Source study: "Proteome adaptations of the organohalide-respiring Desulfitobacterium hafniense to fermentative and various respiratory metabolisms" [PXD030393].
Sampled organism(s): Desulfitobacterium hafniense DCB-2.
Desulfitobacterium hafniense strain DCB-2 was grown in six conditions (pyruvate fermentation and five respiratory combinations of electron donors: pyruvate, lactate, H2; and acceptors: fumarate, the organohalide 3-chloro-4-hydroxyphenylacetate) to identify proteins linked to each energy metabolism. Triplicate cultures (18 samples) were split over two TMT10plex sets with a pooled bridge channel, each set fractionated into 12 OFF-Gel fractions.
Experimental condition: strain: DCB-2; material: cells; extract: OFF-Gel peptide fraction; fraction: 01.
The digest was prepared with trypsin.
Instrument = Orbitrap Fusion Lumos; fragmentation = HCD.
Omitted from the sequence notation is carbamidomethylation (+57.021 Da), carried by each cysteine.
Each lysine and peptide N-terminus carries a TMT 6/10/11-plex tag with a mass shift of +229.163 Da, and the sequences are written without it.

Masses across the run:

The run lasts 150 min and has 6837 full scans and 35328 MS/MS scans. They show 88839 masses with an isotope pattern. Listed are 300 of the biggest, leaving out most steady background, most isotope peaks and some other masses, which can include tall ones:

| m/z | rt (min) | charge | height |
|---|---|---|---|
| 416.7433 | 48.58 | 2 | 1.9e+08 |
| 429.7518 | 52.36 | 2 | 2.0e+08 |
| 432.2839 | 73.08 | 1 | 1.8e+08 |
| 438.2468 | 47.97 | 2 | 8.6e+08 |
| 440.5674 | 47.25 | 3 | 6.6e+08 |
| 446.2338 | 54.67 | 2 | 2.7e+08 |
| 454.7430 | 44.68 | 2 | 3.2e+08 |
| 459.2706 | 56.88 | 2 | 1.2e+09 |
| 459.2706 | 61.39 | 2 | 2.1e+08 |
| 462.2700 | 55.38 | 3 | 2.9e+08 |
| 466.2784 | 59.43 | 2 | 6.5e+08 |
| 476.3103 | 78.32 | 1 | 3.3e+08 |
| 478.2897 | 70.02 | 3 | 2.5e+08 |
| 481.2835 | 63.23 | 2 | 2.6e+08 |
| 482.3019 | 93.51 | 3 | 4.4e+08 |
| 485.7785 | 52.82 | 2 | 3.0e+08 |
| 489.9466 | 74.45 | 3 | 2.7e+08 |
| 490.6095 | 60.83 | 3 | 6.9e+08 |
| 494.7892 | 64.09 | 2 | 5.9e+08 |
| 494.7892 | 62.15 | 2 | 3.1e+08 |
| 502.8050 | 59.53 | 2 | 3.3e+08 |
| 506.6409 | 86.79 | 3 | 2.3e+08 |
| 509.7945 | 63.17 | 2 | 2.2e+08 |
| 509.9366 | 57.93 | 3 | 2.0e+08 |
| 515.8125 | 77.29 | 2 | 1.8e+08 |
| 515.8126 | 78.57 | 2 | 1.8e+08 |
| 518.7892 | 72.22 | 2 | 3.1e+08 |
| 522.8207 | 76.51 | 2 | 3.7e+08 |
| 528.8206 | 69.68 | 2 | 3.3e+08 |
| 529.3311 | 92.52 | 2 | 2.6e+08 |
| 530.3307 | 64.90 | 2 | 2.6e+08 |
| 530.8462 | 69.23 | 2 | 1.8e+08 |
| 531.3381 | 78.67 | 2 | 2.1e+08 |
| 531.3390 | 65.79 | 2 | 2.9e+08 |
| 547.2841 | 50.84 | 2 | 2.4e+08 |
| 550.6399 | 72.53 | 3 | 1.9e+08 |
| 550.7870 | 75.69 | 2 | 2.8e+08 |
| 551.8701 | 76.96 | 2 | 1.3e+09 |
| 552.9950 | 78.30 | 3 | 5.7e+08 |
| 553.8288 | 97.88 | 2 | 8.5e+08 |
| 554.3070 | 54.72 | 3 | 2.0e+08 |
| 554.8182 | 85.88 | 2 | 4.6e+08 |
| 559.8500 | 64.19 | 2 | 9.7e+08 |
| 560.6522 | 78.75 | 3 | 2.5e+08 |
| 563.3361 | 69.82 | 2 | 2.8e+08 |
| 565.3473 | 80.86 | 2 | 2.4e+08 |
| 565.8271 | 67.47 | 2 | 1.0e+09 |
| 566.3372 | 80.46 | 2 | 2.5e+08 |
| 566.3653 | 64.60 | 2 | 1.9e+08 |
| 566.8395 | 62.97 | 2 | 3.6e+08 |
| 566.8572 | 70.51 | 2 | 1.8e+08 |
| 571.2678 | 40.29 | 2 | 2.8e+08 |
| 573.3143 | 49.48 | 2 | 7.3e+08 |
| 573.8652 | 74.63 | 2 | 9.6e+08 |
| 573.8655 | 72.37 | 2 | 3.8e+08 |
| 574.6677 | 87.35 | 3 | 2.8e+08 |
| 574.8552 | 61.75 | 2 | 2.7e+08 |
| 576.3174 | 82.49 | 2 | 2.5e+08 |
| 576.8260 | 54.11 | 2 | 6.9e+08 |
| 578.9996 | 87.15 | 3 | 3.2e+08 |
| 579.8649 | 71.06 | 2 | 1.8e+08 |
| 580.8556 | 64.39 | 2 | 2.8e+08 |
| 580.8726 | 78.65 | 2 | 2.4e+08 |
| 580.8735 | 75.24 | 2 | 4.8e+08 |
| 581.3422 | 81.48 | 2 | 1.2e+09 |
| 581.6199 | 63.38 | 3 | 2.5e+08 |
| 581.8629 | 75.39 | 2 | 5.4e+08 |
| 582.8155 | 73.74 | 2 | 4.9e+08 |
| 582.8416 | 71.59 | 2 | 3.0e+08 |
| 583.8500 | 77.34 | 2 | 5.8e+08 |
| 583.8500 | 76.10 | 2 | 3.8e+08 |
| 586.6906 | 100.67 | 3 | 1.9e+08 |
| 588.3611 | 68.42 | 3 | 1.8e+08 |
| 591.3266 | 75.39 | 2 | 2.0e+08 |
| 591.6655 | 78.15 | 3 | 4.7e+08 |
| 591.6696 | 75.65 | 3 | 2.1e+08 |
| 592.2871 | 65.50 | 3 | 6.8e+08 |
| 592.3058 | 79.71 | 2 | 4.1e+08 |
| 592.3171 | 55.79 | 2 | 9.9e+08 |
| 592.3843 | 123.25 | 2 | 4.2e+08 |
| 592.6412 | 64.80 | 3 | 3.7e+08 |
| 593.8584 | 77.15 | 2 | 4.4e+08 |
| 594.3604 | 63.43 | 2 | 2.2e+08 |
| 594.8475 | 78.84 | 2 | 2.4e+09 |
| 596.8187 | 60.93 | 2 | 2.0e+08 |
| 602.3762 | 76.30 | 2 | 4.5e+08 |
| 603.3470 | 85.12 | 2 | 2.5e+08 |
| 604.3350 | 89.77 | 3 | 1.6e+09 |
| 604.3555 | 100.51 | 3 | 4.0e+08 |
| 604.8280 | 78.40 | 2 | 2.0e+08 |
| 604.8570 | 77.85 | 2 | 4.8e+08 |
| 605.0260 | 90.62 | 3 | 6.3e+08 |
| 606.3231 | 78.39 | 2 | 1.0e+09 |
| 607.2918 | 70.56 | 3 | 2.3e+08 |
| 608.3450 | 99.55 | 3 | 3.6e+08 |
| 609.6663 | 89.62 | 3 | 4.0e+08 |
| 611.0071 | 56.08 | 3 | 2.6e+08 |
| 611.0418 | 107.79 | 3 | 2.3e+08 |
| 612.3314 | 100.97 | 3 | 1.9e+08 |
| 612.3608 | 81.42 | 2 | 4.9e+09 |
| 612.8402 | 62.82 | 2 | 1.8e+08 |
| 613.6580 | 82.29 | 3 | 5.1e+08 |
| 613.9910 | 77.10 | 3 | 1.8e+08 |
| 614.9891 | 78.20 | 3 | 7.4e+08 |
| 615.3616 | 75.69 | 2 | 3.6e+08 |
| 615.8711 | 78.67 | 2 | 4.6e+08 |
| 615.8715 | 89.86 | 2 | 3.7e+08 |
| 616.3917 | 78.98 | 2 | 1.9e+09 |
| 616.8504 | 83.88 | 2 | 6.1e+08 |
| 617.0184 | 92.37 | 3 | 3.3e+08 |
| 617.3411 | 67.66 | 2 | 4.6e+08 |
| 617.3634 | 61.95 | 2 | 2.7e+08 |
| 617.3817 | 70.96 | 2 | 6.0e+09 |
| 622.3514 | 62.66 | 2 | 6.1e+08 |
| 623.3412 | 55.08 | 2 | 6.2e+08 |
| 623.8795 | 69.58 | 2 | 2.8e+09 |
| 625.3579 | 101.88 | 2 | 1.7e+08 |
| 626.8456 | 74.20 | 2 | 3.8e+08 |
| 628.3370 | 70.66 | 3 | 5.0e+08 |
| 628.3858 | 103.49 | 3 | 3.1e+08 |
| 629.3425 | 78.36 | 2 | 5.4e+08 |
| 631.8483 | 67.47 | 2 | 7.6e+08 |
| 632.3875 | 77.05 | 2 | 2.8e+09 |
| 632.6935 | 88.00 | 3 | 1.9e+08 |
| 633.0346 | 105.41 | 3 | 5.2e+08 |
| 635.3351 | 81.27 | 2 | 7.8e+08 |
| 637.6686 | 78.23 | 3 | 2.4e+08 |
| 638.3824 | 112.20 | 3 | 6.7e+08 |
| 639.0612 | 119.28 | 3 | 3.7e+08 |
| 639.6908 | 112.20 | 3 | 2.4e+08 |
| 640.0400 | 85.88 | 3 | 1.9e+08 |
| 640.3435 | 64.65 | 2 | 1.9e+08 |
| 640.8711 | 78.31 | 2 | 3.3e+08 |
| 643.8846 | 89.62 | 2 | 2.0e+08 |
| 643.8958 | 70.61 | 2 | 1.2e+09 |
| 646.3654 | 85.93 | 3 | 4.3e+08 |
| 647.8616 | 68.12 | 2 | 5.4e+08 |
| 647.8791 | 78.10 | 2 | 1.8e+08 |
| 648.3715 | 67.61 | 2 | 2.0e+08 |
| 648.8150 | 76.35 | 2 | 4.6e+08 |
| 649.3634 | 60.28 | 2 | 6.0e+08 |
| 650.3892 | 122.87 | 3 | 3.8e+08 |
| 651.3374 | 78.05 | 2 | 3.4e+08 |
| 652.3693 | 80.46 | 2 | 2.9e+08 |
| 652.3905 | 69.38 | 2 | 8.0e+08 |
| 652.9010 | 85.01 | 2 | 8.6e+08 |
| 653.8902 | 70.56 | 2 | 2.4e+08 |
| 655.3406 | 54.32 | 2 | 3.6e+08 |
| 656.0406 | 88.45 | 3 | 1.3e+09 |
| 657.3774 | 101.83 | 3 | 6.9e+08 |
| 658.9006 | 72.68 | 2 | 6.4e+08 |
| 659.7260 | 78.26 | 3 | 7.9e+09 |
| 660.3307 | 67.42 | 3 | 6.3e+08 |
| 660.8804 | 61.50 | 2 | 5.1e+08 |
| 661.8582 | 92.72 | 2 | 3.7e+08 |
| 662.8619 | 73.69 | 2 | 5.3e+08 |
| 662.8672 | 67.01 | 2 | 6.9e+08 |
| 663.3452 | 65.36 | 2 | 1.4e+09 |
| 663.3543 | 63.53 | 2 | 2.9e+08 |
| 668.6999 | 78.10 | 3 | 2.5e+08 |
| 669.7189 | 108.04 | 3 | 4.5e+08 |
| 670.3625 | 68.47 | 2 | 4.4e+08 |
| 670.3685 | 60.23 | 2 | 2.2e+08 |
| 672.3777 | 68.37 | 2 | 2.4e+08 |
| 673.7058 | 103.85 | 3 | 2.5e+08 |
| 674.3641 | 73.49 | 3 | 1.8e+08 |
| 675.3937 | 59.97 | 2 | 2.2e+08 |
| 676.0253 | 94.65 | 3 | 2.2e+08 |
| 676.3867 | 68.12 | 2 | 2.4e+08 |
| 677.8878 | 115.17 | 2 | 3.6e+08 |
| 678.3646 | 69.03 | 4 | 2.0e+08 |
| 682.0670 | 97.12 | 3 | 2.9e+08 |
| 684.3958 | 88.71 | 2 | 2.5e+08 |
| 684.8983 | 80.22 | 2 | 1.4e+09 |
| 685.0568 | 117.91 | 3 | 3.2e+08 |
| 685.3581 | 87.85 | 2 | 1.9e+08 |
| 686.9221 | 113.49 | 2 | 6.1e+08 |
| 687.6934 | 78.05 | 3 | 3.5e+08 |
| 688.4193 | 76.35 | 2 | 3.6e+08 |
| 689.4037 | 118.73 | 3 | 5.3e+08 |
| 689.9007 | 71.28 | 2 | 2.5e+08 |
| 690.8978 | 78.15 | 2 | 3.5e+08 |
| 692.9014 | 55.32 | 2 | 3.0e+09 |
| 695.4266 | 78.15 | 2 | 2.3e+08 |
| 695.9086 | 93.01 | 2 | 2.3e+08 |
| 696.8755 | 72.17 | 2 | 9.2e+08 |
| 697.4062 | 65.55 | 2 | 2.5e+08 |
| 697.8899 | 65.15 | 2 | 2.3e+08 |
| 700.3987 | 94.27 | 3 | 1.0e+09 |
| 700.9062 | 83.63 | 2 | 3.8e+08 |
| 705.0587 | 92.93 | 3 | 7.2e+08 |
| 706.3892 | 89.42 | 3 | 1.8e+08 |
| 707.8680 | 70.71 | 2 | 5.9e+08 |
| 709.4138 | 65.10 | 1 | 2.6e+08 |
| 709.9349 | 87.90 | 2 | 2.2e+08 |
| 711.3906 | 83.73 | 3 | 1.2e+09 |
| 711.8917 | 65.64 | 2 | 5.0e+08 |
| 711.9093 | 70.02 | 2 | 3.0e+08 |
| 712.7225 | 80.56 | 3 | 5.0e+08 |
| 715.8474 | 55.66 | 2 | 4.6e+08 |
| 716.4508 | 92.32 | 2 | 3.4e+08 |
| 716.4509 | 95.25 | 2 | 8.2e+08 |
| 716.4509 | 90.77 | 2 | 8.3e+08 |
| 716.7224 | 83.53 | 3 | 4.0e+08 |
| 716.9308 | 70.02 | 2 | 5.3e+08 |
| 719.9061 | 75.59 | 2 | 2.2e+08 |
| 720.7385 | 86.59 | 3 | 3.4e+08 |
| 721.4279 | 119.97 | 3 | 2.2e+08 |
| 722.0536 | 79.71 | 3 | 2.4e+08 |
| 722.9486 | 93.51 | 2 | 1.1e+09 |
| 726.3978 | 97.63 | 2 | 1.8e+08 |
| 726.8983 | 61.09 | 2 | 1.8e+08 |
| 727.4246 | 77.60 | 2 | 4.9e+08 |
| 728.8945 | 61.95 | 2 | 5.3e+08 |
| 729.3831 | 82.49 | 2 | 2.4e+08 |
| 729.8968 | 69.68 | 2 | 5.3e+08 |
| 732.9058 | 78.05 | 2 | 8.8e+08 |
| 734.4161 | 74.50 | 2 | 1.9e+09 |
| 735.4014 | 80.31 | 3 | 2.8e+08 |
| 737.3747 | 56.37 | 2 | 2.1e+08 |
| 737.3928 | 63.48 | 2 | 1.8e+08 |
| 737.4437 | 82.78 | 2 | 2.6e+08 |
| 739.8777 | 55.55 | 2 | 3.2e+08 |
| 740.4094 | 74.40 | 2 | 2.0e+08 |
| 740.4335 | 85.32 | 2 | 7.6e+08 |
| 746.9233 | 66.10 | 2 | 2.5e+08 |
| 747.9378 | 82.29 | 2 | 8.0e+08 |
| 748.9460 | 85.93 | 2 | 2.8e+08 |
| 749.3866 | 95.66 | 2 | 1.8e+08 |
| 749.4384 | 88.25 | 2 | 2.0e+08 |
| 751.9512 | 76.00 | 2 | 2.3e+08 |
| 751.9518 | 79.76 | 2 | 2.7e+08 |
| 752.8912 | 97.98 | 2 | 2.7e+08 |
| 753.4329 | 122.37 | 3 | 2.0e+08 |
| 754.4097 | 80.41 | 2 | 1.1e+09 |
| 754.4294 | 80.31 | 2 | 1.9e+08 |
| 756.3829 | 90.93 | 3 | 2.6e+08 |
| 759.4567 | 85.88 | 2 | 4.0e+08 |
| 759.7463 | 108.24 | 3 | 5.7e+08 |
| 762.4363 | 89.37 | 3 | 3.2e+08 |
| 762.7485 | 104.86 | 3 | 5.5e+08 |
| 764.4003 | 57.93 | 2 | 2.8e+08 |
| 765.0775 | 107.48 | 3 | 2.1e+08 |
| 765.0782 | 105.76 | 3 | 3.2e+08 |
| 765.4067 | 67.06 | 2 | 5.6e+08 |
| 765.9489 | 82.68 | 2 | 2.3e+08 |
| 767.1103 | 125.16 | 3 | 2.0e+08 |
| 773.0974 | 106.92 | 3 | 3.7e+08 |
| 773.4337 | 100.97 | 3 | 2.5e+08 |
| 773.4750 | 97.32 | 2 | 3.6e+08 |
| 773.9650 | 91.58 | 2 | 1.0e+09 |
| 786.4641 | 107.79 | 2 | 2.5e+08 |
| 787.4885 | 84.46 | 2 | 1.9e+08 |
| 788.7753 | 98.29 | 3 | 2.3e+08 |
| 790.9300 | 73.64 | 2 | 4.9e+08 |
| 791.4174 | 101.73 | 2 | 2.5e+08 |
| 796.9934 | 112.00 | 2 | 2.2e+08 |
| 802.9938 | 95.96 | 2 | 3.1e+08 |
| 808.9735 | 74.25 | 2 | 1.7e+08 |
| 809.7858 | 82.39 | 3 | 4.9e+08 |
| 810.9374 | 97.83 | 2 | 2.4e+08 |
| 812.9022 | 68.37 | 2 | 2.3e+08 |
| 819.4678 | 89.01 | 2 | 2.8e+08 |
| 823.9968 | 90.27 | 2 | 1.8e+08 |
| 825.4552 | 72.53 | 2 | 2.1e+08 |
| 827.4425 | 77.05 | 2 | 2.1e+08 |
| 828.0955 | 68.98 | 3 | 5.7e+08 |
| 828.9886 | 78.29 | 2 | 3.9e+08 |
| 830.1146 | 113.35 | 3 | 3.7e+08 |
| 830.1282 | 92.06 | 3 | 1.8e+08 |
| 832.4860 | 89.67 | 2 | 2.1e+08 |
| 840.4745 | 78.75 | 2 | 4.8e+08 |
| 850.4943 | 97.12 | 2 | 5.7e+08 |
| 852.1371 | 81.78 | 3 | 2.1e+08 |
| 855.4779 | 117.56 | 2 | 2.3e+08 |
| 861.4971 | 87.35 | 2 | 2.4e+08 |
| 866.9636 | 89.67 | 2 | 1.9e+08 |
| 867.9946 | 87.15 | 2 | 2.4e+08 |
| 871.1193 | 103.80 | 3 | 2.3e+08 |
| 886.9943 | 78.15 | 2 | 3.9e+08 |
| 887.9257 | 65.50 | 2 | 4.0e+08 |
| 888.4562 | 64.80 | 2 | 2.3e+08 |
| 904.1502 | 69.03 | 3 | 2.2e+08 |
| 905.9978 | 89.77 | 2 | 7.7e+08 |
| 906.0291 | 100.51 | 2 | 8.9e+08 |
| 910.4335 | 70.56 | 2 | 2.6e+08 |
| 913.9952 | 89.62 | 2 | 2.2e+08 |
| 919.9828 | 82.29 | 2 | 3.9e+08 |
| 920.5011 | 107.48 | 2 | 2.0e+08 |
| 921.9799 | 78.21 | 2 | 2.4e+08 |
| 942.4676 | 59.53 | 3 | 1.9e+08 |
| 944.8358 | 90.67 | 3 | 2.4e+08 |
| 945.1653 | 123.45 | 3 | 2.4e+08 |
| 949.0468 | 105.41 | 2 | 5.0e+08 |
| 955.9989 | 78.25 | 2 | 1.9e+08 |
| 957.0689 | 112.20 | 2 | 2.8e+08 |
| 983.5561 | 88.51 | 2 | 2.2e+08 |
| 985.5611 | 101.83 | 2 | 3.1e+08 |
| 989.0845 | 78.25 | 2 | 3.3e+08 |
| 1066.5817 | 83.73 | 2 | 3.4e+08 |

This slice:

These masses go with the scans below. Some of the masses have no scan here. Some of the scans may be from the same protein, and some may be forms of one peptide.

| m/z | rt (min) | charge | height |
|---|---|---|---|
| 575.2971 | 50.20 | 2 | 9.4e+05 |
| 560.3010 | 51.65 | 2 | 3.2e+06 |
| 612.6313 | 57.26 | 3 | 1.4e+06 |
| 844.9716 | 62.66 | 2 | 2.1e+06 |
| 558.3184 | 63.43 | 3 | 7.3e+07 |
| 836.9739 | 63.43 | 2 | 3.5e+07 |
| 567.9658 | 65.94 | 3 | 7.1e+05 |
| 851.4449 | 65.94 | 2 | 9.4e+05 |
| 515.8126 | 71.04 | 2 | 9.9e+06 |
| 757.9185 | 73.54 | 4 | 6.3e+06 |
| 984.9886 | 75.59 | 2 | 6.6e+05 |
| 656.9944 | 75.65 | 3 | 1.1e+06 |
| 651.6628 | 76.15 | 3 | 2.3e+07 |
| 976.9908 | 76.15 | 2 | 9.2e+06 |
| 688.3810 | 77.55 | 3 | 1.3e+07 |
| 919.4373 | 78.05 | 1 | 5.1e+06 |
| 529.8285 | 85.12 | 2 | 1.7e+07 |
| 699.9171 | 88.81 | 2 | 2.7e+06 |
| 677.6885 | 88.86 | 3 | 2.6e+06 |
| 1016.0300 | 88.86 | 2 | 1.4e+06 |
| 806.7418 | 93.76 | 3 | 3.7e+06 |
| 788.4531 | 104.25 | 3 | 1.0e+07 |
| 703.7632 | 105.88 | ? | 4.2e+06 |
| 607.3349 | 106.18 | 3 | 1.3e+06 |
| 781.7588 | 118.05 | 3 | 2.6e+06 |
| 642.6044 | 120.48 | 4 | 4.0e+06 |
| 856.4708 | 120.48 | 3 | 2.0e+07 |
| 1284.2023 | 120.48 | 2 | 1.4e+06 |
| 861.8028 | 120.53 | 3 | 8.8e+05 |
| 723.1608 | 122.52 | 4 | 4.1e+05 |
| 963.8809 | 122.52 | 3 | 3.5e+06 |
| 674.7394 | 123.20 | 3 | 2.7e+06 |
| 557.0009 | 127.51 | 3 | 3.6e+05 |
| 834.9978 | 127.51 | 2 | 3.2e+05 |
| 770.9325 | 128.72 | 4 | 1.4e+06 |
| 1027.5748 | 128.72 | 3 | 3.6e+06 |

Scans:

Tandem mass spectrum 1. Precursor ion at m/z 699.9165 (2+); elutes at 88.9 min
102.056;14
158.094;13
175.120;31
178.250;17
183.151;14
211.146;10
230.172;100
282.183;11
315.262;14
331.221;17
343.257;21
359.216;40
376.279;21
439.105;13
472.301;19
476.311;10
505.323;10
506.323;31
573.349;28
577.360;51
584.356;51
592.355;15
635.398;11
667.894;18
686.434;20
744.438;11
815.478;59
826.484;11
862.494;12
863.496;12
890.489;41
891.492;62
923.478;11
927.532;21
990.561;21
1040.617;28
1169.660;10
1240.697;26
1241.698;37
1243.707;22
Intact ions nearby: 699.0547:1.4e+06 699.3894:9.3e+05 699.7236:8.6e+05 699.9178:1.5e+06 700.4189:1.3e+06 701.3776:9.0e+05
Putative IDs: {"ELTLEPIAAGR": "99%"}
Protein: Cell division protein (Dhaf_2994, B8FYU4)
Marked peaks: y1 175.12; y6 584.36; y8 826.48; y9 927.53; y10 1040.62; b1 359.22; b2 472.30; b3 573.35; b4 686.43; b5 815.48; y1-NH3 158.09; a1 331.22; internal-PIA 282.18; imm. E 102.06; tag ion 230.17

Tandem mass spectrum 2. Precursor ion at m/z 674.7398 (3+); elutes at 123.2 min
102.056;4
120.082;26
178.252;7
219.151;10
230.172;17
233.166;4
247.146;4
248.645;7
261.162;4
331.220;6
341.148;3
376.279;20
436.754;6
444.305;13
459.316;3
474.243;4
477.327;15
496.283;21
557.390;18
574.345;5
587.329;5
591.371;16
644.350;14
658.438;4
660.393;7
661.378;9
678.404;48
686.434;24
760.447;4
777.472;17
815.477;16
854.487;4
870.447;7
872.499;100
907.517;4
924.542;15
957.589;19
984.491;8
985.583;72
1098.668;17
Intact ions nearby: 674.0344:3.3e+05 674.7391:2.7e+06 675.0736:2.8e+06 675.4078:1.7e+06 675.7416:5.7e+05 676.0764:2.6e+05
Putative IDs: {"TLLEGKASEMGAK": "75%"}
Protein: ATP synthase gamma chain (atpG, B8FZ35), if the peptide is right
Marked peaks: y1 376.28; b1 331.22; b2 444.31; b3 557.39; b4 686.43; a4 658.44; imm. E 102.06; tag ion 230.17

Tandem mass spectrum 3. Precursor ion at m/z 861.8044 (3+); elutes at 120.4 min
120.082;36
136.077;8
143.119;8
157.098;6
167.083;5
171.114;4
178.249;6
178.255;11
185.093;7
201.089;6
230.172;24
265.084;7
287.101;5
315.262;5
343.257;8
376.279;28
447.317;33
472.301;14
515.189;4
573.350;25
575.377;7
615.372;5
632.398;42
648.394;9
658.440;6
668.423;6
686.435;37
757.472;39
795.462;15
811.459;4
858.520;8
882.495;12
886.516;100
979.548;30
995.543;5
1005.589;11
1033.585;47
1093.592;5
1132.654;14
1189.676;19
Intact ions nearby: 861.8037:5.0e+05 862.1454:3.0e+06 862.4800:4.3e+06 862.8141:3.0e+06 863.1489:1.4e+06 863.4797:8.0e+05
Putative IDs: {"IETIAEFVGLGDNP(ox)SYGQAK": "35%"}
Protein: ATP synthase gamma chain (atpG, B8FZ35), if the peptide is right
Marked peaks: y1 376.28; y2 447.32; y3 575.38; y4 632.40; y5 795.46; y6 882.50; y7 995.54; b1 343.26; b2 472.30; b3 573.35; b4 686.44; b5 757.47; b6 886.52; b7 1033.59; b8 1132.65; b9 1189.68; y4-NH3 615.37; b4-H2O 668.42; a1 315.26; a4 658.44; a6 858.52; a7 1005.59; internal-GL-CO 143.12; internal-VG 157.10; internal-GL 171.11; internal-AE 201.09; internal-GDN 287.10; imm. F 120.08; imm. Y 136.08; tag ion 230.17

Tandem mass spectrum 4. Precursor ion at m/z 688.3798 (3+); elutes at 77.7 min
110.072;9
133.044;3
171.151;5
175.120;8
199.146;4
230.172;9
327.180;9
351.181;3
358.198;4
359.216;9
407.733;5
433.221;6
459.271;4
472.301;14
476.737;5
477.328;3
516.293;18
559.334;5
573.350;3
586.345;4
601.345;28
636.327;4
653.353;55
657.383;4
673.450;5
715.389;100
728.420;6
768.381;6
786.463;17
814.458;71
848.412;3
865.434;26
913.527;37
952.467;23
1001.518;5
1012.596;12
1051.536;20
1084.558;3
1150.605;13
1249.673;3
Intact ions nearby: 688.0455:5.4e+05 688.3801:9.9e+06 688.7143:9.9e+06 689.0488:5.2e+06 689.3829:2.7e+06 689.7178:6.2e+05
Putative IDs: {"ELENVVVVSPDHGGVQR": "99%"}
Protein: Ribose-phosphate pyrophosphokinase (prs, B8FY56)
Marked peaks: y1 175.12; y4 459.27; y5 516.29; y6 653.35; y6 2+ 327.18; y7 768.38; y8 865.43; y8 2+ 433.22; y9 952.47; y9 2+ 476.74; y10 1051.54; y11 1150.61; y12 1249.67; b1 359.22; b2 472.30; b3 601.35; b4 715.39; b5 814.46; b6 913.53; b7 1012.60; y6-NH3 636.33; y8-NH3 848.41; a3 573.35; a5 786.46; internal-VV-CO 171.15; internal-VV 199.15; internal-HGGV 351.18; imm. H 110.07; tag ion 230.17

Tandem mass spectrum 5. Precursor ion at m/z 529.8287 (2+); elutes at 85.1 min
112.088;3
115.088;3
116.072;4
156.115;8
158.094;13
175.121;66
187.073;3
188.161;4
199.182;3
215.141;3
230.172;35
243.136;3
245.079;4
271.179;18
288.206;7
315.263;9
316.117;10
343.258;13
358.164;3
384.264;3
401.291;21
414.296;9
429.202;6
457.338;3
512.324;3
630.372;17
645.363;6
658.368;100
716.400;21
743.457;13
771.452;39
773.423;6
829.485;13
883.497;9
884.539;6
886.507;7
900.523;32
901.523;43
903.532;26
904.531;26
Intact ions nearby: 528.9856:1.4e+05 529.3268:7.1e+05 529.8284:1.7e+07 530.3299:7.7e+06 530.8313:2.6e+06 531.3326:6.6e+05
Putative IDs: {"LADEILR": "98%"}
Protein: Cell division protein (Dhaf_2994, B8FYU4)
Marked peaks: y1 175.12; y2 288.21; y3 401.29; y5 645.36; y6 716.40; b1 343.26; b2 414.30; b4 658.37; b5 771.45; b6 884.54; y1-NH3 158.09; y2-NH3 271.18; y3-NH3 384.26; y4-H2O 512.32; a1 315.26; a4 630.37; a5 743.46; internal-AD 187.07; internal-EI-CO 215.14; internal-EI 243.14; internal-DE 245.08; internal-ADE 316.12; internal-DEI 358.16; internal-ADEI 429.20; imm. R-NH3 112.09; tag ion 230.17

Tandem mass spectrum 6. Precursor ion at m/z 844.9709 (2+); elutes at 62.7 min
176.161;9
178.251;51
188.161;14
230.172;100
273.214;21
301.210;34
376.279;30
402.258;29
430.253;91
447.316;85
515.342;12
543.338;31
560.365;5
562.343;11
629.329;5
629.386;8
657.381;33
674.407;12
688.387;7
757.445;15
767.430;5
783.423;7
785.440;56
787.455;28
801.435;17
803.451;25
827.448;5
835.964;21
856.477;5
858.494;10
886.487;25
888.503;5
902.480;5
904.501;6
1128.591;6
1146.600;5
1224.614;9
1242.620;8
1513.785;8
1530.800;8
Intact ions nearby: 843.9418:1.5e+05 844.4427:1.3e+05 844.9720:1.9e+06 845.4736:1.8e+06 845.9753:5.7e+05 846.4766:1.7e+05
Putative IDs: {"AELNQTP(ox)QDAK": "65%"}
Protein: FMN-binding domain protein (Dhaf_0717, B8FVZ5), if the peptide is right
Marked peaks: y1 376.28; y2 447.32; y3 562.34; y5 803.45; y6 904.50; y8 1146.60; b1 301.21; b2 430.25; b3 543.34; b4 657.38; b5 785.44; b6 886.49; b9 1242.62; y8-H2O 1128.59; b5-H2O 767.43; b9-H2O 1224.61; a1 273.21; a2 402.26; a3 515.34; a4 629.39; a5 757.45; a6 858.49; precursor-H2O 2+ 835.96; tag ion 230.17

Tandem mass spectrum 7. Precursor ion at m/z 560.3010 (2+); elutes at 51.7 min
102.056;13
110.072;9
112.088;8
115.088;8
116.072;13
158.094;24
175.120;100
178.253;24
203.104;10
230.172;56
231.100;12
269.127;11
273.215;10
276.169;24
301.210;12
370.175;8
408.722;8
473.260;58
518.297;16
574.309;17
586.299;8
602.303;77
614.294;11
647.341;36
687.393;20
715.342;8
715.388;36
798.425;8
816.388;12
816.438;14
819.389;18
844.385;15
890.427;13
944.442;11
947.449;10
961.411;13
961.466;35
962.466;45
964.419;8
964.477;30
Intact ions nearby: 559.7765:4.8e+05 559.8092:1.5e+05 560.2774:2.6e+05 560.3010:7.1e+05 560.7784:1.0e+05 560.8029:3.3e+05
Putative IDs: {"AGDEITER": "99%"}
Protein: Cell division protein (Dhaf_2994, B8FYU4)
Marked peaks: y1 175.12; y4 518.30; y5 647.34; y7 819.39; b1 301.21; b3 473.26; b4 602.30; b5 715.39; b6 816.44; y1-NH3 158.09; b6-H2O 798.43; a1 273.22; a4 574.31; a5 687.39; internal-TE-CO 203.10; internal-TE 231.10; imm. E 102.06; imm. R-NH3 112.09; tag ion 230.17

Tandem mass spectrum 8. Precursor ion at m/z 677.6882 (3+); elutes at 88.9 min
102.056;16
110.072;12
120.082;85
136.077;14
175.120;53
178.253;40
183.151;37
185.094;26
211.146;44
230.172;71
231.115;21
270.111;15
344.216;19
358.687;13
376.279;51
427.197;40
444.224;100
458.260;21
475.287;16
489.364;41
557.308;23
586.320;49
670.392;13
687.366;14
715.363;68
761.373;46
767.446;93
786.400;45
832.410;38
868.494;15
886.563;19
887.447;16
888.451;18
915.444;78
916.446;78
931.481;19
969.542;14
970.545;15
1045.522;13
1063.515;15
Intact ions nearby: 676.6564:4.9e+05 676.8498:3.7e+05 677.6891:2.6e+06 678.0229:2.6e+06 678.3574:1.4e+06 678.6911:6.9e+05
Putative IDs: {"NNQEAEFTTPLIPGDR": "99%"}
Protein: Cell division protein (Dhaf_2994, B8FYU4)
Marked peaks: y1 175.12; y4 444.22; y5 557.31; y6 670.39; y7 767.45; y8 868.49; y9 969.54; b1 344.22; b2 458.26; b3 586.32; b4 715.36; b5 786.40; b6 915.44; y4-NH3 427.20; a4 687.37; a6 887.45; internal-PL-CO 183.15; internal-PL 211.15; internal-PGD 270.11; imm. E 102.06; imm. F 120.08; tag ion 230.17; a6 M+1 888.45; b6 M+1 916.45; y9 M+1 970.55

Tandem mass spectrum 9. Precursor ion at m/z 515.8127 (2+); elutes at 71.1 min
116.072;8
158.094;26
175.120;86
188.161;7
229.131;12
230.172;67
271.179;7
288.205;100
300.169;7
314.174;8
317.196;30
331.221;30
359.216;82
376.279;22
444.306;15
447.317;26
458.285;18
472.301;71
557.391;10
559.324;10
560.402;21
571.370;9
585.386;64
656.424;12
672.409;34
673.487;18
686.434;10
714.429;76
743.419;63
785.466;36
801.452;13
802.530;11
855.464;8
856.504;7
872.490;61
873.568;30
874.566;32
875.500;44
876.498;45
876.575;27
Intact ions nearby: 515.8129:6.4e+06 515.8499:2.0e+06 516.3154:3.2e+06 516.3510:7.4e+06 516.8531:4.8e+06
Putative IDs: {"ELLEAAR": "99%"}
Protein: Nitroreductase (Dhaf_0921, B8FY97)
Marked peaks: y1 175.12; y3 317.20; y5 559.32; y6 672.41; b1 359.22; b2 472.30; b3 585.39; b4 714.43; b5 785.47; b6 856.50; y1-NH3 158.09; y2-NH3 229.13; y3-NH3 300.17; a1 331.22; a2 444.31; a3 557.39; a4 686.43; internal-LEA 314.17; tag ion 230.17

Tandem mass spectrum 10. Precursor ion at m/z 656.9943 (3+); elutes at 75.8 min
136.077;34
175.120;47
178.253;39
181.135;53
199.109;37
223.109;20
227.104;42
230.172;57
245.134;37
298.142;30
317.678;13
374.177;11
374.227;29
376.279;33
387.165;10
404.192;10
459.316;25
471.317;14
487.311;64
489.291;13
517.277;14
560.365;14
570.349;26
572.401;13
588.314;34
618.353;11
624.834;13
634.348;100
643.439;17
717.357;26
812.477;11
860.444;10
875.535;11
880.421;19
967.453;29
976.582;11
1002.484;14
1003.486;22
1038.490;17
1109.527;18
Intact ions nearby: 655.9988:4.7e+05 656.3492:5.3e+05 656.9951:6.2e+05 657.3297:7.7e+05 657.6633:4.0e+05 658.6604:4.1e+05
Putative IDs: {"QLM(diox)PEAASYEAINDR": "90%"}
Protein: FMN-binding domain protein (Dhaf_0717, B8FVZ5)
Marked peaks: y1 175.12; y3 404.19; y4 517.28; y5 588.31; y6 717.36; y7 880.42; y8 967.45; y9 1038.49; y10 1109.53; b2 471.32; b3 634.35; b5 860.44; y3-NH3 387.17; internal-PEA 298.14; internal-LM(diox)P 374.18; imm. Y 136.08; tag ion 230.17

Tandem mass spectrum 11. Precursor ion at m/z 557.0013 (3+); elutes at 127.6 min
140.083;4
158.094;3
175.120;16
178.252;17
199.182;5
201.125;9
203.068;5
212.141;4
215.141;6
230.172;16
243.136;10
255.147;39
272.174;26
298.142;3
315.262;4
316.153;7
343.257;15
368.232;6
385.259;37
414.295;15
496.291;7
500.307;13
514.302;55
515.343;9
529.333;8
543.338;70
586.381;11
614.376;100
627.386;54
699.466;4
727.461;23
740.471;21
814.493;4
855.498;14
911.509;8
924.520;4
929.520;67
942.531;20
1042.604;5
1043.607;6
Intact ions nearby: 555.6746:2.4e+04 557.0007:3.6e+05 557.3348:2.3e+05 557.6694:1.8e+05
Putative IDs: {"LAEALSDLLELPR": "99%"}
Protein: Cell division protein (Dhaf_2994, B8FYU4)
Marked peaks: y1 175.12; y2 272.17; y3 385.26; y4 514.30; y5 627.39; y6 740.47; y7 855.50; y8 942.53; b1 343.26; b2 414.30; b3 543.34; b4 614.38; b5 727.46; b6 814.49; b7 929.52; b8 1042.60; y1-NH3 158.09; y2-NH3 255.15; y3-NH3 368.23; y4-H2O 496.29; y8-H2O 924.52; b7-H2O 911.51; a1 315.26; a3 515.34; a4 586.38; a5 699.47; internal-LS 201.13; internal-SD 203.07; internal-LE-CO 215.14; internal-LE 243.14; internal-LSD-H2O 298.14; internal-LSD 316.15; tag ion 230.17; b8 M+1 1043.61

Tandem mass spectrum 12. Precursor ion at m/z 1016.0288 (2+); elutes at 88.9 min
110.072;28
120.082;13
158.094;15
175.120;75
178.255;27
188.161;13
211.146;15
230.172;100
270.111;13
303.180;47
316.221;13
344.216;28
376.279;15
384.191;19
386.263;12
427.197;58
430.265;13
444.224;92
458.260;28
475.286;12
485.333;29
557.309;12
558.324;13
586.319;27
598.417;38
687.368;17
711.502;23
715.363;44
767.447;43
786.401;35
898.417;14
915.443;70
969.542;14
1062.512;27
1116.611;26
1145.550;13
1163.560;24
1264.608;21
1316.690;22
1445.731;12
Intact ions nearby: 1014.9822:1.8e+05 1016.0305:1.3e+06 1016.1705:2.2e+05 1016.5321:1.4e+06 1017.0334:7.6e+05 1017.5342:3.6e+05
The same neutral mass as scan 8, at another charge and at about the same time. The peaks in common include scan 8's b4, b5, b6, y1, y4, y5, y7 and y9.
Putative IDs: {"NNQEAEFTTPLIPGDR": "99%"}
Protein: Cell division protein (Dhaf_2994, B8FYU4)
Marked peaks: y1 175.12; y4 444.22; y5 557.31; y7 767.45; y9 969.54; y10 1116.61; y12 1316.69; y13 1445.73; b1 344.22; b2 458.26; b3 586.32; b4 715.36; b5 786.40; b6 915.44; b7 1062.51; b8 1163.56; b9 1264.61; y1-NH3 158.09; y4-NH3 427.20; b6-NH3 898.42; b8-H2O 1145.55; a1 316.22; a2 430.27; a3 558.32; a4 687.37; internal-PL 211.15; internal-PGD 270.11; imm. F 120.08; tag ion 230.17

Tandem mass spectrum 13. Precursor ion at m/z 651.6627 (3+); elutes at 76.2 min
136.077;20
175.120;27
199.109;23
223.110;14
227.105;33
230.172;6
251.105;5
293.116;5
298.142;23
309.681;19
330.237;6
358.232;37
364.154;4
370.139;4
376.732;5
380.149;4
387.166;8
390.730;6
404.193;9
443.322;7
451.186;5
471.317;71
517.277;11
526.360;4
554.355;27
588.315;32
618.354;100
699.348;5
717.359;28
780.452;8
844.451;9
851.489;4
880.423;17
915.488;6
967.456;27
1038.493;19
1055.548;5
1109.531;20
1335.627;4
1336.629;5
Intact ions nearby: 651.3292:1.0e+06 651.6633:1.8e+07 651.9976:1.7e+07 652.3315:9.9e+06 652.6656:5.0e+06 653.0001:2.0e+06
Against scan 10, this peptide measures about 15.99 Da lighter. Shared peaks include scan 10's y3, y4, y5, y6, y7, y8, y9 and y10. Shifted by that mass: scan 10's b3 to 618.35, b5 to 844.45.
Putative IDs: {"QLM(ox)PEAASYEAINDR": "99%"}
Protein: FMN-binding domain protein (Dhaf_0717, B8FVZ5)
Marked peaks: y1 175.12; y3 404.19; y4 517.28; y5 588.32; y6 717.36; y7 880.42; y8 967.46; y9 1038.49; y10 1109.53; y12 1335.63; b1 358.23; b2 471.32; b3 618.35; b5 844.45; b6 915.49; y3-NH3 387.17; y6-H2O 699.35; b3-CH4SO 554.36; b5-CH4SO 780.45; b6-CH4SO 851.49; b8-H2O 1055.55; a1 330.24; a2 443.32; internal-PE-CO 199.11; internal-SY-CO 223.11; internal-PE 227.11; internal-SY 251.11; internal-YE 293.12; internal-PEA 298.14; internal-YEA 364.15; internal-SYE 380.15; internal-ASYE 451.19; imm. Y 136.08; tag ion 230.17; y12 M+1 1336.63

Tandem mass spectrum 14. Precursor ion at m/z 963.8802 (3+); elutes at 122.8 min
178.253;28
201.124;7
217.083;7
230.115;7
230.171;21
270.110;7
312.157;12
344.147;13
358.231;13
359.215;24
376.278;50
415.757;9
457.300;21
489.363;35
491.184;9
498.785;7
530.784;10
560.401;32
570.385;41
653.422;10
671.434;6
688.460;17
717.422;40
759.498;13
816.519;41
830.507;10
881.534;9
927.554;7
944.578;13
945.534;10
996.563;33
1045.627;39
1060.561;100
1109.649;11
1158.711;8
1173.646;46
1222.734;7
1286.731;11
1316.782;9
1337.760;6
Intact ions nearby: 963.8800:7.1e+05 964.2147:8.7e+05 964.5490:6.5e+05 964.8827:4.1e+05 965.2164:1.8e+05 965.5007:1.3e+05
Putative IDs: {"QVIM(ox)IDDIIDTAGTITQGAQALK": "99%"}
Protein: Ribose-phosphate pyrophosphokinase (prs, B8FY56)
Marked peaks: y1 376.28; y2 489.36; y3 560.40; y4 688.46; y5 759.50; y6 816.52; y7 944.58; y8 1045.63; y9 1158.71; y11 1316.78; b1 358.23; b2 457.30; b3 570.39; b4 717.42; b5 830.51; b6 945.53; b7 1060.56; b8 1173.65; b9 1286.73; y4-NH3 671.43; y7-NH3 927.55; b4-CH4SO 653.42; b6-CH4SO 881.53; b7-CH4SO 996.56; b8-CH4SO 1109.65; b9-CH4SO 1222.73; b10-CH4SO 1337.76; internal-DT 217.08; internal-TQ 230.12; internal-IDD 344.15; internal-M(ox)IDD 491.18; tag ion 230.17

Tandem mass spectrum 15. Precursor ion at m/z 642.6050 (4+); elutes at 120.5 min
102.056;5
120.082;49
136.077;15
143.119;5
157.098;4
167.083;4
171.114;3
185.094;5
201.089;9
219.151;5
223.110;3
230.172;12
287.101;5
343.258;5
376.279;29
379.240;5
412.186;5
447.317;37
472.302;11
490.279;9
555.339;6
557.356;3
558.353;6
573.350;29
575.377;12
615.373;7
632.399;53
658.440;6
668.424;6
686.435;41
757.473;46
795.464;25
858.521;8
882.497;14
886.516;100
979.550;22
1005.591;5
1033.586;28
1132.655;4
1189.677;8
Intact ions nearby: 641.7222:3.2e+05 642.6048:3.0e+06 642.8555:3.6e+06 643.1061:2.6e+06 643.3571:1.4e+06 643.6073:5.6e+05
Putative IDs: {"IETIAEFVGLGDNPSYGQAK": "99%"}
Protein: ATP synthase gamma chain (atpG, B8FZ35)
Marked peaks: y1 376.28; y2 447.32; y3 575.38; y4 632.40; y5 795.46; y6 882.50; y7 979.55; y7 2+ 490.28; b1 343.26; b2 472.30; b3 573.35; b4 686.44; b5 757.47; b6 886.52; b7 1033.59; b8 1132.66; b9 1189.68; y3-NH3 558.35; y4-NH3 615.37; b3-H2O 555.34; b4-H2O 668.42; a4 658.44; a6 858.52; a7 1005.59; internal-GL-CO 143.12; internal-VG 157.10; internal-PS-H2O 167.08; internal-GL 171.11; internal-PS 185.09; internal-AE 201.09; internal-GDN 287.10; imm. E 102.06; imm. F 120.08; imm. Y 136.08; tag ion 230.17

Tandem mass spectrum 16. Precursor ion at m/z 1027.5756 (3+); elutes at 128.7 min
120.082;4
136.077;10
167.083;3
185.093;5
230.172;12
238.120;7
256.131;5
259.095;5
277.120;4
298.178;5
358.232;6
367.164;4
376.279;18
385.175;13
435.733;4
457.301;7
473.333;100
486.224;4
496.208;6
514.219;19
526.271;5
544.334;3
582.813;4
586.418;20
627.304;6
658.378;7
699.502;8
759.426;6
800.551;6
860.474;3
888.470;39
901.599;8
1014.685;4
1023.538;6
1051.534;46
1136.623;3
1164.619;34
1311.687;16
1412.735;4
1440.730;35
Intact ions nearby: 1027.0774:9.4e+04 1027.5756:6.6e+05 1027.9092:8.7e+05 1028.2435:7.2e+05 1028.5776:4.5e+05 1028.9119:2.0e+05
Putative IDs: {"QVSNTEYIFEPSAEEILTTLLPK": "99%"}
Protein: ATP synthase gamma chain (atpG, B8FZ35)
Marked peaks: y1 376.28; y2 473.33; y3 586.42; y4 699.50; y5 800.55; y6 901.60; y7 1014.69; b1 358.23; b2 457.30; b3 544.33; b4 658.38; b5 759.43; b6 888.47; b7 1051.53; b8 1164.62; b9 1311.69; b10 1440.73; a6 860.47; a7 1023.54; a8 1136.62; a10 1412.74; internal-PS-H2O 167.08; internal-PS 185.09; internal-PSA-H2O 238.12; internal-PSA 256.13; internal-EE 259.10; internal-FE 277.12; internal-EPSA 385.18; internal-PSAEE 514.22; internal-PSAEEI 627.30; imm. F 120.08; imm. Y 136.08; tag ion 230.17

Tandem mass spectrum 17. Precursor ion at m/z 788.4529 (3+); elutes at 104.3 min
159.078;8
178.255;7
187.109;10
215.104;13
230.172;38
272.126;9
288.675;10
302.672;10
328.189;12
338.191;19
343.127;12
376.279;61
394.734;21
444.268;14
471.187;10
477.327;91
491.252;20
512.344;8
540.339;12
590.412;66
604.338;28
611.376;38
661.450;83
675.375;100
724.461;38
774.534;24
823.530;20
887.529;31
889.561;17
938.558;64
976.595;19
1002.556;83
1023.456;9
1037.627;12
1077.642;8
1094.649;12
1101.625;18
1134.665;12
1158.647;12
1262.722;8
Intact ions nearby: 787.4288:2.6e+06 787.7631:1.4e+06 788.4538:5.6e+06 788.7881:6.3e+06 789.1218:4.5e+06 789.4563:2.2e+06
Putative IDs: {"M(ox)NLALVDVGAGTSDIALTK": "99%"}
Protein: Cell division protein (Dhaf_2994, B8FYU4)
Marked peaks: y1 376.28; y2 477.33; y3 590.41; y4 661.45; y5 774.53; y6 889.56; y7 976.60; y8 1077.64; y9 1134.67; y11 1262.72; b2 491.25; b3 604.34; b4 675.38; b6 887.53; b7 1002.56; b8 1101.63; b9 1158.65; b3-CH4SO 540.34; b4-CH4SO 611.38; b5-CH4SO 724.46; b6-CH4SO 823.53; b7-CH4SO 938.56; b8-CH4SO 1037.63; b9-CH4SO 1094.65; internal-GT 159.08; internal-VD-CO 187.11; internal-VD 215.10; internal-DVG 272.13; internal-LVD 328.19; tag ion 230.17

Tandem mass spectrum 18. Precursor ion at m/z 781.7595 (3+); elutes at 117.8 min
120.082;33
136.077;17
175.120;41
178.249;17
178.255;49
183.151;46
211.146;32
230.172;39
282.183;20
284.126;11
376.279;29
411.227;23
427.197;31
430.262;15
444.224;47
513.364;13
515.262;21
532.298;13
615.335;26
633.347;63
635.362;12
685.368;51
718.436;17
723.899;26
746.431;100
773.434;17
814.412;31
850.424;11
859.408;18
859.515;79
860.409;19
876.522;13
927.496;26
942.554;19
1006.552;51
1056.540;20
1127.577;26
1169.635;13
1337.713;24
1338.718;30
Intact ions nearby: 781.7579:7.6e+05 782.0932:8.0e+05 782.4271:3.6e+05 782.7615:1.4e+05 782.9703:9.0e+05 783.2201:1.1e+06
Putative IDs: {"NSTTLLM(ox)PLAELEGIAPGDR": "99%"}
Protein: Peptidase C14, ICE, catalytic subunit p20, active site (Dhaf_4147, B8FTR3)
Marked peaks: y1 175.12; y4 444.22; y5 515.26; y7 685.37; y8 814.41; y9 927.50; y10 1056.54; y11 1127.58; y13 1337.71; b3 532.30; b4 633.35; b5 746.43; b6 859.52; b7 1006.55; y4-NH3 427.20; b4-H2O 615.34; b7-CH4SO 942.55; a5 718.44; internal-PL-CO 183.15; internal-PL 211.15; internal-PLA 282.18; internal-PLAE 411.23; tag ion 230.17; y13 M+1 1338.72

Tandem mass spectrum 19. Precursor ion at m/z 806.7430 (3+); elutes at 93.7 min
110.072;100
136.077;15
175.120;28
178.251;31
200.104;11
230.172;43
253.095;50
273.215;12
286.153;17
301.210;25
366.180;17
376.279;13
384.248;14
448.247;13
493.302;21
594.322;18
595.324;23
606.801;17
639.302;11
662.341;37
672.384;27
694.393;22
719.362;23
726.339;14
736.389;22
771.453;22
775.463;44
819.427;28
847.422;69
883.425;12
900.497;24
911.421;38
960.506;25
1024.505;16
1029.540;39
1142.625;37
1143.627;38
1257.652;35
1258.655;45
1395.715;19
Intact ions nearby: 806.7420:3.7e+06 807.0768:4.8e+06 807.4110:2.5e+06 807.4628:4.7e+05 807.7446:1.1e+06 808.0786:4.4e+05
Putative IDs: {"AM(ox)YDGQIHDIEEVAQAVQR": "99%"}
Protein: Cell division protein (Dhaf_2994, B8FYU4)
Marked peaks: y1 175.12; y6 672.38; y7 771.45; y8 900.50; y9 1029.54; y10 1142.63; y11 1257.65; b1 301.21; b2 448.25; b4 726.34; b6 911.42; b7 1024.51; y2-NH3 286.15; b2-CH4SO 384.25; b4-CH4SO 662.34; b5-CH4SO 719.36; b6-CH4SO 847.42; b7-CH4SO 960.51; a1 273.22; a6 883.43; internal-AQ 200.10; internal-HD 253.10; internal-IHD 366.18; imm. H 110.07; imm. Y 136.08; tag ion 230.17; y10 M+1 1143.63; y11 M+1 1258.66

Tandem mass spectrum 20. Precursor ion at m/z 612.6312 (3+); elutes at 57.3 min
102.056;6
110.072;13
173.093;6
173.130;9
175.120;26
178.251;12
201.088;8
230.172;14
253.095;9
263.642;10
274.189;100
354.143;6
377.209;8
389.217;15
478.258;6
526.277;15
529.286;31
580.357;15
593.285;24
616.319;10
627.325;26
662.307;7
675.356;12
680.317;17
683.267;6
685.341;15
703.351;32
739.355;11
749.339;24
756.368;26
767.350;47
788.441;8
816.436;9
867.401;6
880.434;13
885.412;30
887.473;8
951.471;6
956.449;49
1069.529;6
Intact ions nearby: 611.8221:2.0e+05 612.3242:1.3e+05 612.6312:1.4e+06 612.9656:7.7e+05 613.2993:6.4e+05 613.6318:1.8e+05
Putative IDs: {"M(ox)TN(deam)SSIAEETHDVR": "99%"}
Protein: ATP synthase gamma chain (atpG, B8FZ35)
Marked peaks: y1 175.12; y2 274.19; y3 389.22; y4 526.28; y4 2+ 263.64; y5 627.33; y6 756.37; y7 885.41; y8 956.45; y9 1069.53; b1 377.21; b2 478.26; b3 593.29; b4 680.32; b5 767.35; b6 880.43; b7 951.47; y7-H2O 867.40; b3-CH4SO 529.29; b4-CH4SO 616.32; b4-H2O 662.31; b5-CH4SO 703.35; b5-H2O 749.34; b6-CH4SO 816.44; b7-CH4SO 887.47; a5 739.36; internal-AE-CO 173.09; internal-AE 201.09; internal-HD 253.10; internal-THD 354.14; imm. E 102.06; imm. H 110.07; tag ion 230.17

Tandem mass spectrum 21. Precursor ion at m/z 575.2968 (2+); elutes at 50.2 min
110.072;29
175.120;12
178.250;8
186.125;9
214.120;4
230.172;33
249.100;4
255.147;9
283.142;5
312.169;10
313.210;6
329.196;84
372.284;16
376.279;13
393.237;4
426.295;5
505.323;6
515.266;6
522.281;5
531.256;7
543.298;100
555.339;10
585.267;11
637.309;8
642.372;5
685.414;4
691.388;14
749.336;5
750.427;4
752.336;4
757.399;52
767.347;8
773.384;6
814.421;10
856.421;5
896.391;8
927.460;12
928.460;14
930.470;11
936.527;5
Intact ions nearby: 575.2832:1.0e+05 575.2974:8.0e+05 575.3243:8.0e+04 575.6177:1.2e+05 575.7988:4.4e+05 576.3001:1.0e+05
Putative IDs: {"M(ox)IESDGPR": "98%"}
Protein: Peptidase C14, ICE, catalytic subunit p20, active site (Dhaf_4147, B8FTR3)
Marked peaks: y1 175.12; y3 329.20; y5 531.26; y7 773.38; y2-NH3 255.15; y3-NH3 312.17; b2-CH4SO 426.30; tag ion 230.17

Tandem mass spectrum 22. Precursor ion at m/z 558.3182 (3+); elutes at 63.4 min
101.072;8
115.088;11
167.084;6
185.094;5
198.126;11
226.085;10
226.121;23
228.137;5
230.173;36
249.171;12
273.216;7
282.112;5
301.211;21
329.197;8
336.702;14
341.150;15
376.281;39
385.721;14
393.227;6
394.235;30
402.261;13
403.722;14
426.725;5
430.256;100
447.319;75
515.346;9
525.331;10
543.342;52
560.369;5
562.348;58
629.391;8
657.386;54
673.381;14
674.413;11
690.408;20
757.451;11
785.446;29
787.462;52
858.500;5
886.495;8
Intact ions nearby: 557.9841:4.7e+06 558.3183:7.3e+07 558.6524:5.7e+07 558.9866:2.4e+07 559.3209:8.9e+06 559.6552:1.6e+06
Putative IDs: {"AELNQTPQDAK": "99%"}
Protein: FMN-binding domain protein (Dhaf_0717, B8FVZ5)
Marked peaks: y1 376.28; y2 447.32; y3 562.35; y4 690.41; y5 787.46; y5 2+ 394.24; b1 301.21; b2 430.26; b3 543.34; b4 657.39; b5 785.45; b6 886.50; y4-NH3 673.38; y4-H2O 2+ 336.70; y5-NH3 2+ 385.72; b3-H2O 525.33; a1 273.22; a2 402.26; a3 515.35; a4 629.39; a5 757.45; a6 858.50; internal-PQ-CO 198.13; internal-PQ 226.12; internal-LN 228.14; internal-PQD 341.15; imm. Q 101.07; tag ion 230.17

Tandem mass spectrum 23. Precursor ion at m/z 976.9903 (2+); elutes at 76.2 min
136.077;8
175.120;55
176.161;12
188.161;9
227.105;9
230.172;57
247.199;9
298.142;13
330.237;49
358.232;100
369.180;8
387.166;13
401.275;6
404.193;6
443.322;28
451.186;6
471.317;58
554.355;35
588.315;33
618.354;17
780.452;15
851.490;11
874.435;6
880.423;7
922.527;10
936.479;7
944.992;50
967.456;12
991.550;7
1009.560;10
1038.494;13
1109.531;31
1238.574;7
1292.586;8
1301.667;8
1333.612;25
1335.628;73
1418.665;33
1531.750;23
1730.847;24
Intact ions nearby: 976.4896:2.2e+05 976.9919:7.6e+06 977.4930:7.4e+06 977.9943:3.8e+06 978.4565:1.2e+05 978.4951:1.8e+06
Same neutral mass as scan 13, in a different charge state and at about the same time. The peaks in common include that scan's y1, y3, y5, y7, y8, y9, y10 and y12.
Putative IDs: {"QLM(ox)PEAASYEAINDR": "99%"}
Protein: FMN-binding domain protein (Dhaf_0717, B8FVZ5)
Marked peaks: y1 175.12; y3 404.19; y5 588.32; y7 880.42; y8 967.46; y9 1038.49; y10 1109.53; y11 1238.57; y12 1335.63; b1 358.23; b2 471.32; b3 618.35; y3-NH3 387.17; y13-CH4SO 1418.67; y14-CH4SO 1531.75; b3-CH4SO 554.36; b5-CH4SO 780.45; b6-CH4SO 851.49; b7-CH4SO 922.53; b8-CH4SO 1009.56; b10-CH4SO 1301.67; a1 330.24; a2 443.32; precursor-CH4SO 2+ 944.99; internal-PE 227.11; internal-PEA 298.14; internal-PEAA 369.18; internal-ASYE 451.19; imm. Y 136.08; tag ion 230.17

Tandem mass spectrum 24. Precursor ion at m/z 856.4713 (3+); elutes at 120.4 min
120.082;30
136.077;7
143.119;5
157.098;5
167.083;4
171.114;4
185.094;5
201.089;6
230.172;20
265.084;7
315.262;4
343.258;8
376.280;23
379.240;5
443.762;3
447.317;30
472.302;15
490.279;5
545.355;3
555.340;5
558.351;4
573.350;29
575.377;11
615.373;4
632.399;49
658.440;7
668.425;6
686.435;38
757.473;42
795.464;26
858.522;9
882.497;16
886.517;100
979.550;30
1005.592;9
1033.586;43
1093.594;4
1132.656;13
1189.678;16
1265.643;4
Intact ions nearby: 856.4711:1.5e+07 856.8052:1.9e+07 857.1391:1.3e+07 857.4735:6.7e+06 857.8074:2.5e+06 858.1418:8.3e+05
The same neutral mass as scan 15, in a different charge state and at about the same time. The peaks in common include scan 15's y1, y2, y3, y4, y5, y6, y7 and y7 2+.
Putative IDs: {"IETIAEFVGLGDNPSYGQAK": "99%"}
Protein: ATP synthase gamma chain (atpG, B8FZ35)
Marked peaks: y1 376.28; y2 447.32; y3 575.38; y4 632.40; y5 795.46; y6 882.50; y7 979.55; y7 2+ 490.28; y8 1093.59; y10 1265.64; b1 343.26; b2 472.30; b3 573.35; b4 686.44; b5 757.47; b6 886.52; b7 1033.59; b8 1132.66; b9 1189.68; y3-NH3 558.35; y4-NH3 615.37; b3-H2O 555.34; b4-H2O 668.43; a1 315.26; a3 545.36; a4 658.44; a6 858.52; a7 1005.59; internal-GL-CO 143.12; internal-VG 157.10; internal-PS-H2O 167.08; internal-GL 171.11; internal-PS 185.09; internal-AE 201.09; imm. F 120.08; imm. Y 136.08; tag ion 230.17

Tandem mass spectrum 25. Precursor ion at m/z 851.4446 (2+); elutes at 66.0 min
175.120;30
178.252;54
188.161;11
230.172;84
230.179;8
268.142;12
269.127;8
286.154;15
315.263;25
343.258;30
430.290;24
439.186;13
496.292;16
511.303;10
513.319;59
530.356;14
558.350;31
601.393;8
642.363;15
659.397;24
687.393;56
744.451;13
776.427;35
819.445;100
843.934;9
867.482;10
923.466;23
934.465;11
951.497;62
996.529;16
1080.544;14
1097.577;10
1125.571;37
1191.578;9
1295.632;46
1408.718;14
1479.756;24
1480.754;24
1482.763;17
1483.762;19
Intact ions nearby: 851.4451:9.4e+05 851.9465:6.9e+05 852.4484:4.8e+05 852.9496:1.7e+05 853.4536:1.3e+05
Putative IDs: {"LSQEPM(ox)EEPIQR": "95%"}
Protein: Metallo-beta-lactamase domain-containing protein (DSY0769, Q24ZI4)
Marked peaks: y1 175.12; y4 513.32; y5 642.36; b1 343.26; b2 430.29; b3 558.35; b4 687.39; y2-NH3 286.15; y4-NH3 496.29; y8-CH4SO 951.50; y9-CH4SO 1080.54; y11-CH4SO 1295.63; b6-CH4SO 867.48; b7-CH4SO 996.53; b8-CH4SO 1125.57; a1 315.26; a3 530.36; a4 659.40; precursor-CH4SO 2+ 819.45; tag ion 230.17

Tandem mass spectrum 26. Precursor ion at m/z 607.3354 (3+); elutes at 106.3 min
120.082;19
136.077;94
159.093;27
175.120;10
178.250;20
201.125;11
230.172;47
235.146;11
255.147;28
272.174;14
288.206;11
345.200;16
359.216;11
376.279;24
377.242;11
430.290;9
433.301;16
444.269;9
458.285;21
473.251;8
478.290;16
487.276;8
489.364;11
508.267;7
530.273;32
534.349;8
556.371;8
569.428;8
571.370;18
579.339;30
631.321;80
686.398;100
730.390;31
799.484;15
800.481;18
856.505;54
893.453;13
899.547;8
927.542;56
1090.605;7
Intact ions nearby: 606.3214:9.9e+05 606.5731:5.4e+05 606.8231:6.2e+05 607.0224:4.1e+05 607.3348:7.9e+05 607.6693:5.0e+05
Putative IDs: {"DLIDIGAYVTGSNPR": "99%"}
Protein: Peptidase C14, ICE, catalytic subunit p20, active site (Dhaf_4147, B8FTR3)
Marked peaks: y1 175.12; y2 272.17; y4 473.25; y5 530.27; y6 631.32; y7 730.39; y8 893.45; b1 345.20; b2 458.29; b3 571.37; b4 686.40; b5 799.48; b6 856.51; b7 927.54; b8 1090.61; y2-NH3 255.15; a2 430.29; a7 899.55; internal-VT 201.13; imm. Y 136.08; tag ion 230.17

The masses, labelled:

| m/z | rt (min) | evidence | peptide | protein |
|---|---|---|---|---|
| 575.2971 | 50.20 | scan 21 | M(ox)IESDGPR | Peptidase C14, ICE, catalytic subunit p20, active site (B8FTR3) |
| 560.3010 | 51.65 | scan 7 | AGDEITER | Cell division protein (B8FYU4) |
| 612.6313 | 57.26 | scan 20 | M(ox)TN(deam)SSIAEETHDVR | atpG |
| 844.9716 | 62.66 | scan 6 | AELNQTP(ox)QDAK (uncertain) | FMN-binding domain protein (B8FVZ5), if the peptide is right |
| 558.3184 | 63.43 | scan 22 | AELNQTPQDAK | FMN-binding domain protein (B8FVZ5) |
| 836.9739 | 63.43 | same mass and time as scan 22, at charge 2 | AELNQTPQDAK | FMN-binding domain protein (B8FVZ5) |
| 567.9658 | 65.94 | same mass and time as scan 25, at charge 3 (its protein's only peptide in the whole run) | LSQEPM(ox)EEPIQR | Metallo-beta-lactamase domain-containing protein (Q24ZI4) (rests on one peptide) |
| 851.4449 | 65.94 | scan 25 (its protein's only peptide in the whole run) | LSQEPM(ox)EEPIQR | Metallo-beta-lactamase domain-containing protein (Q24ZI4) (rests on one peptide) |
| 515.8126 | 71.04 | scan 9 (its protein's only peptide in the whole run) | ELLEAAR | Nitroreductase (B8FY97) (rests on one peptide) |
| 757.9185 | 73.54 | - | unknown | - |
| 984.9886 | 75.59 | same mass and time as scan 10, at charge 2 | QLM(diox)PEAASYEAINDR | FMN-binding domain protein (B8FVZ5) |
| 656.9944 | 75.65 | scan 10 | QLM(diox)PEAASYEAINDR | FMN-binding domain protein (B8FVZ5) |
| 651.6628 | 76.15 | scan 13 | QLM(ox)PEAASYEAINDR | FMN-binding domain protein (B8FVZ5) |
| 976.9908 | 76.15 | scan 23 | QLM(ox)PEAASYEAINDR | FMN-binding domain protein (B8FVZ5) |
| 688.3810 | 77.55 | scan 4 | ELENVVVVSPDHGGVQR | prs |
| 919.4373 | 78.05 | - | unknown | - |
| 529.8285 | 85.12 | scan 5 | LADEILR | Cell division protein (B8FYU4) |
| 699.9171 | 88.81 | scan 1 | ELTLEPIAAGR | Cell division protein (B8FYU4) |
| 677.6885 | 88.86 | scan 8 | NNQEAEFTTPLIPGDR | Cell division protein (B8FYU4) |
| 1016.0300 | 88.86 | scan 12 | NNQEAEFTTPLIPGDR | Cell division protein (B8FYU4) |
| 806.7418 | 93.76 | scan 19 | AM(ox)YDGQIHDIEEVAQAVQR | Cell division protein (B8FYU4) |
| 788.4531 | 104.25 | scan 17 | M(ox)NLALVDVGAGTSDIALTK | Cell division protein (B8FYU4) |
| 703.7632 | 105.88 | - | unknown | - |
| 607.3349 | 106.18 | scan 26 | DLIDIGAYVTGSNPR | Peptidase C14, ICE, catalytic subunit p20, active site (B8FTR3) |
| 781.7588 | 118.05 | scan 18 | NSTTLLM(ox)PLAELEGIAPGDR | Peptidase C14, ICE, catalytic subunit p20, active site (B8FTR3) |
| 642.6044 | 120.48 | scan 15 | IETIAEFVGLGDNPSYGQAK | atpG |
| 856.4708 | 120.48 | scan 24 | IETIAEFVGLGDNPSYGQAK | atpG |
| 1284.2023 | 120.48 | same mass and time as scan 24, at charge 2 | IETIAEFVGLGDNPSYGQAK | atpG |
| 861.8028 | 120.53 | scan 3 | IETIAEFVGLGDNP(ox)SYGQAK (only a guess) | atpG, if the peptide is right |
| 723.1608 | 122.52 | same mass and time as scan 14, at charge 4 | QVIM(ox)IDDIIDTAGTITQGAQALK | prs |
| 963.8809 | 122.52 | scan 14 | QVIM(ox)IDDIIDTAGTITQGAQALK | prs |
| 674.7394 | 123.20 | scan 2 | TLLEGKASEMGAK (uncertain) | atpG, if the peptide is right |
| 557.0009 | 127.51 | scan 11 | LAEALSDLLELPR | Cell division protein (B8FYU4) |
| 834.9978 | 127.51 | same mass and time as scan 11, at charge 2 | LAEALSDLLELPR | Cell division protein (B8FYU4) |
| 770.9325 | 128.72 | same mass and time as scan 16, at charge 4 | QVSNTEYIFEPSAEEILTTLLPK | atpG |
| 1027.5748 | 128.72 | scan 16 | QVSNTEYIFEPSAEEILTTLLPK | atpG |

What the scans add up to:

- Scans 1, 5, 7, 8, 11, 12, 17 and 19: 7 peptides of Cell division protein (Dhaf_2994, B8FYU4). These scans cover residues 40-58, 187-197, 207-225, 238-245, 302-308, 329-341 and 677-692 of its 704 residues.
- Scans 4 and 14: 2 peptides of Ribose-phosphate pyrophosphokinase (prs, B8FY56). These scans cover residues 161-177 and 215-237 of its 313 residues.
- Scans 10, 13, 22 and 23: 2 peptides of FMN-binding domain protein (Dhaf_0717, B8FVZ5). These scans cover residues 37-51 and 159-169 of its 393 residues. Scan 6 may belong here too.
- Scans 15, 16, 20 and 24: 3 peptides of ATP synthase gamma chain (atpG, B8FZ35). These scans cover residues 98-111, 128-147 and 193-215 of its 281 residues. Scans 2 and 3 may belong here too.
- Scans 18, 21 and 26: 3 peptides of Peptidase C14, ICE, catalytic subunit p20, active site (Dhaf_4147, B8FTR3). These scans cover residues 30-37, 63-82 and 382-396 of its 433 residues.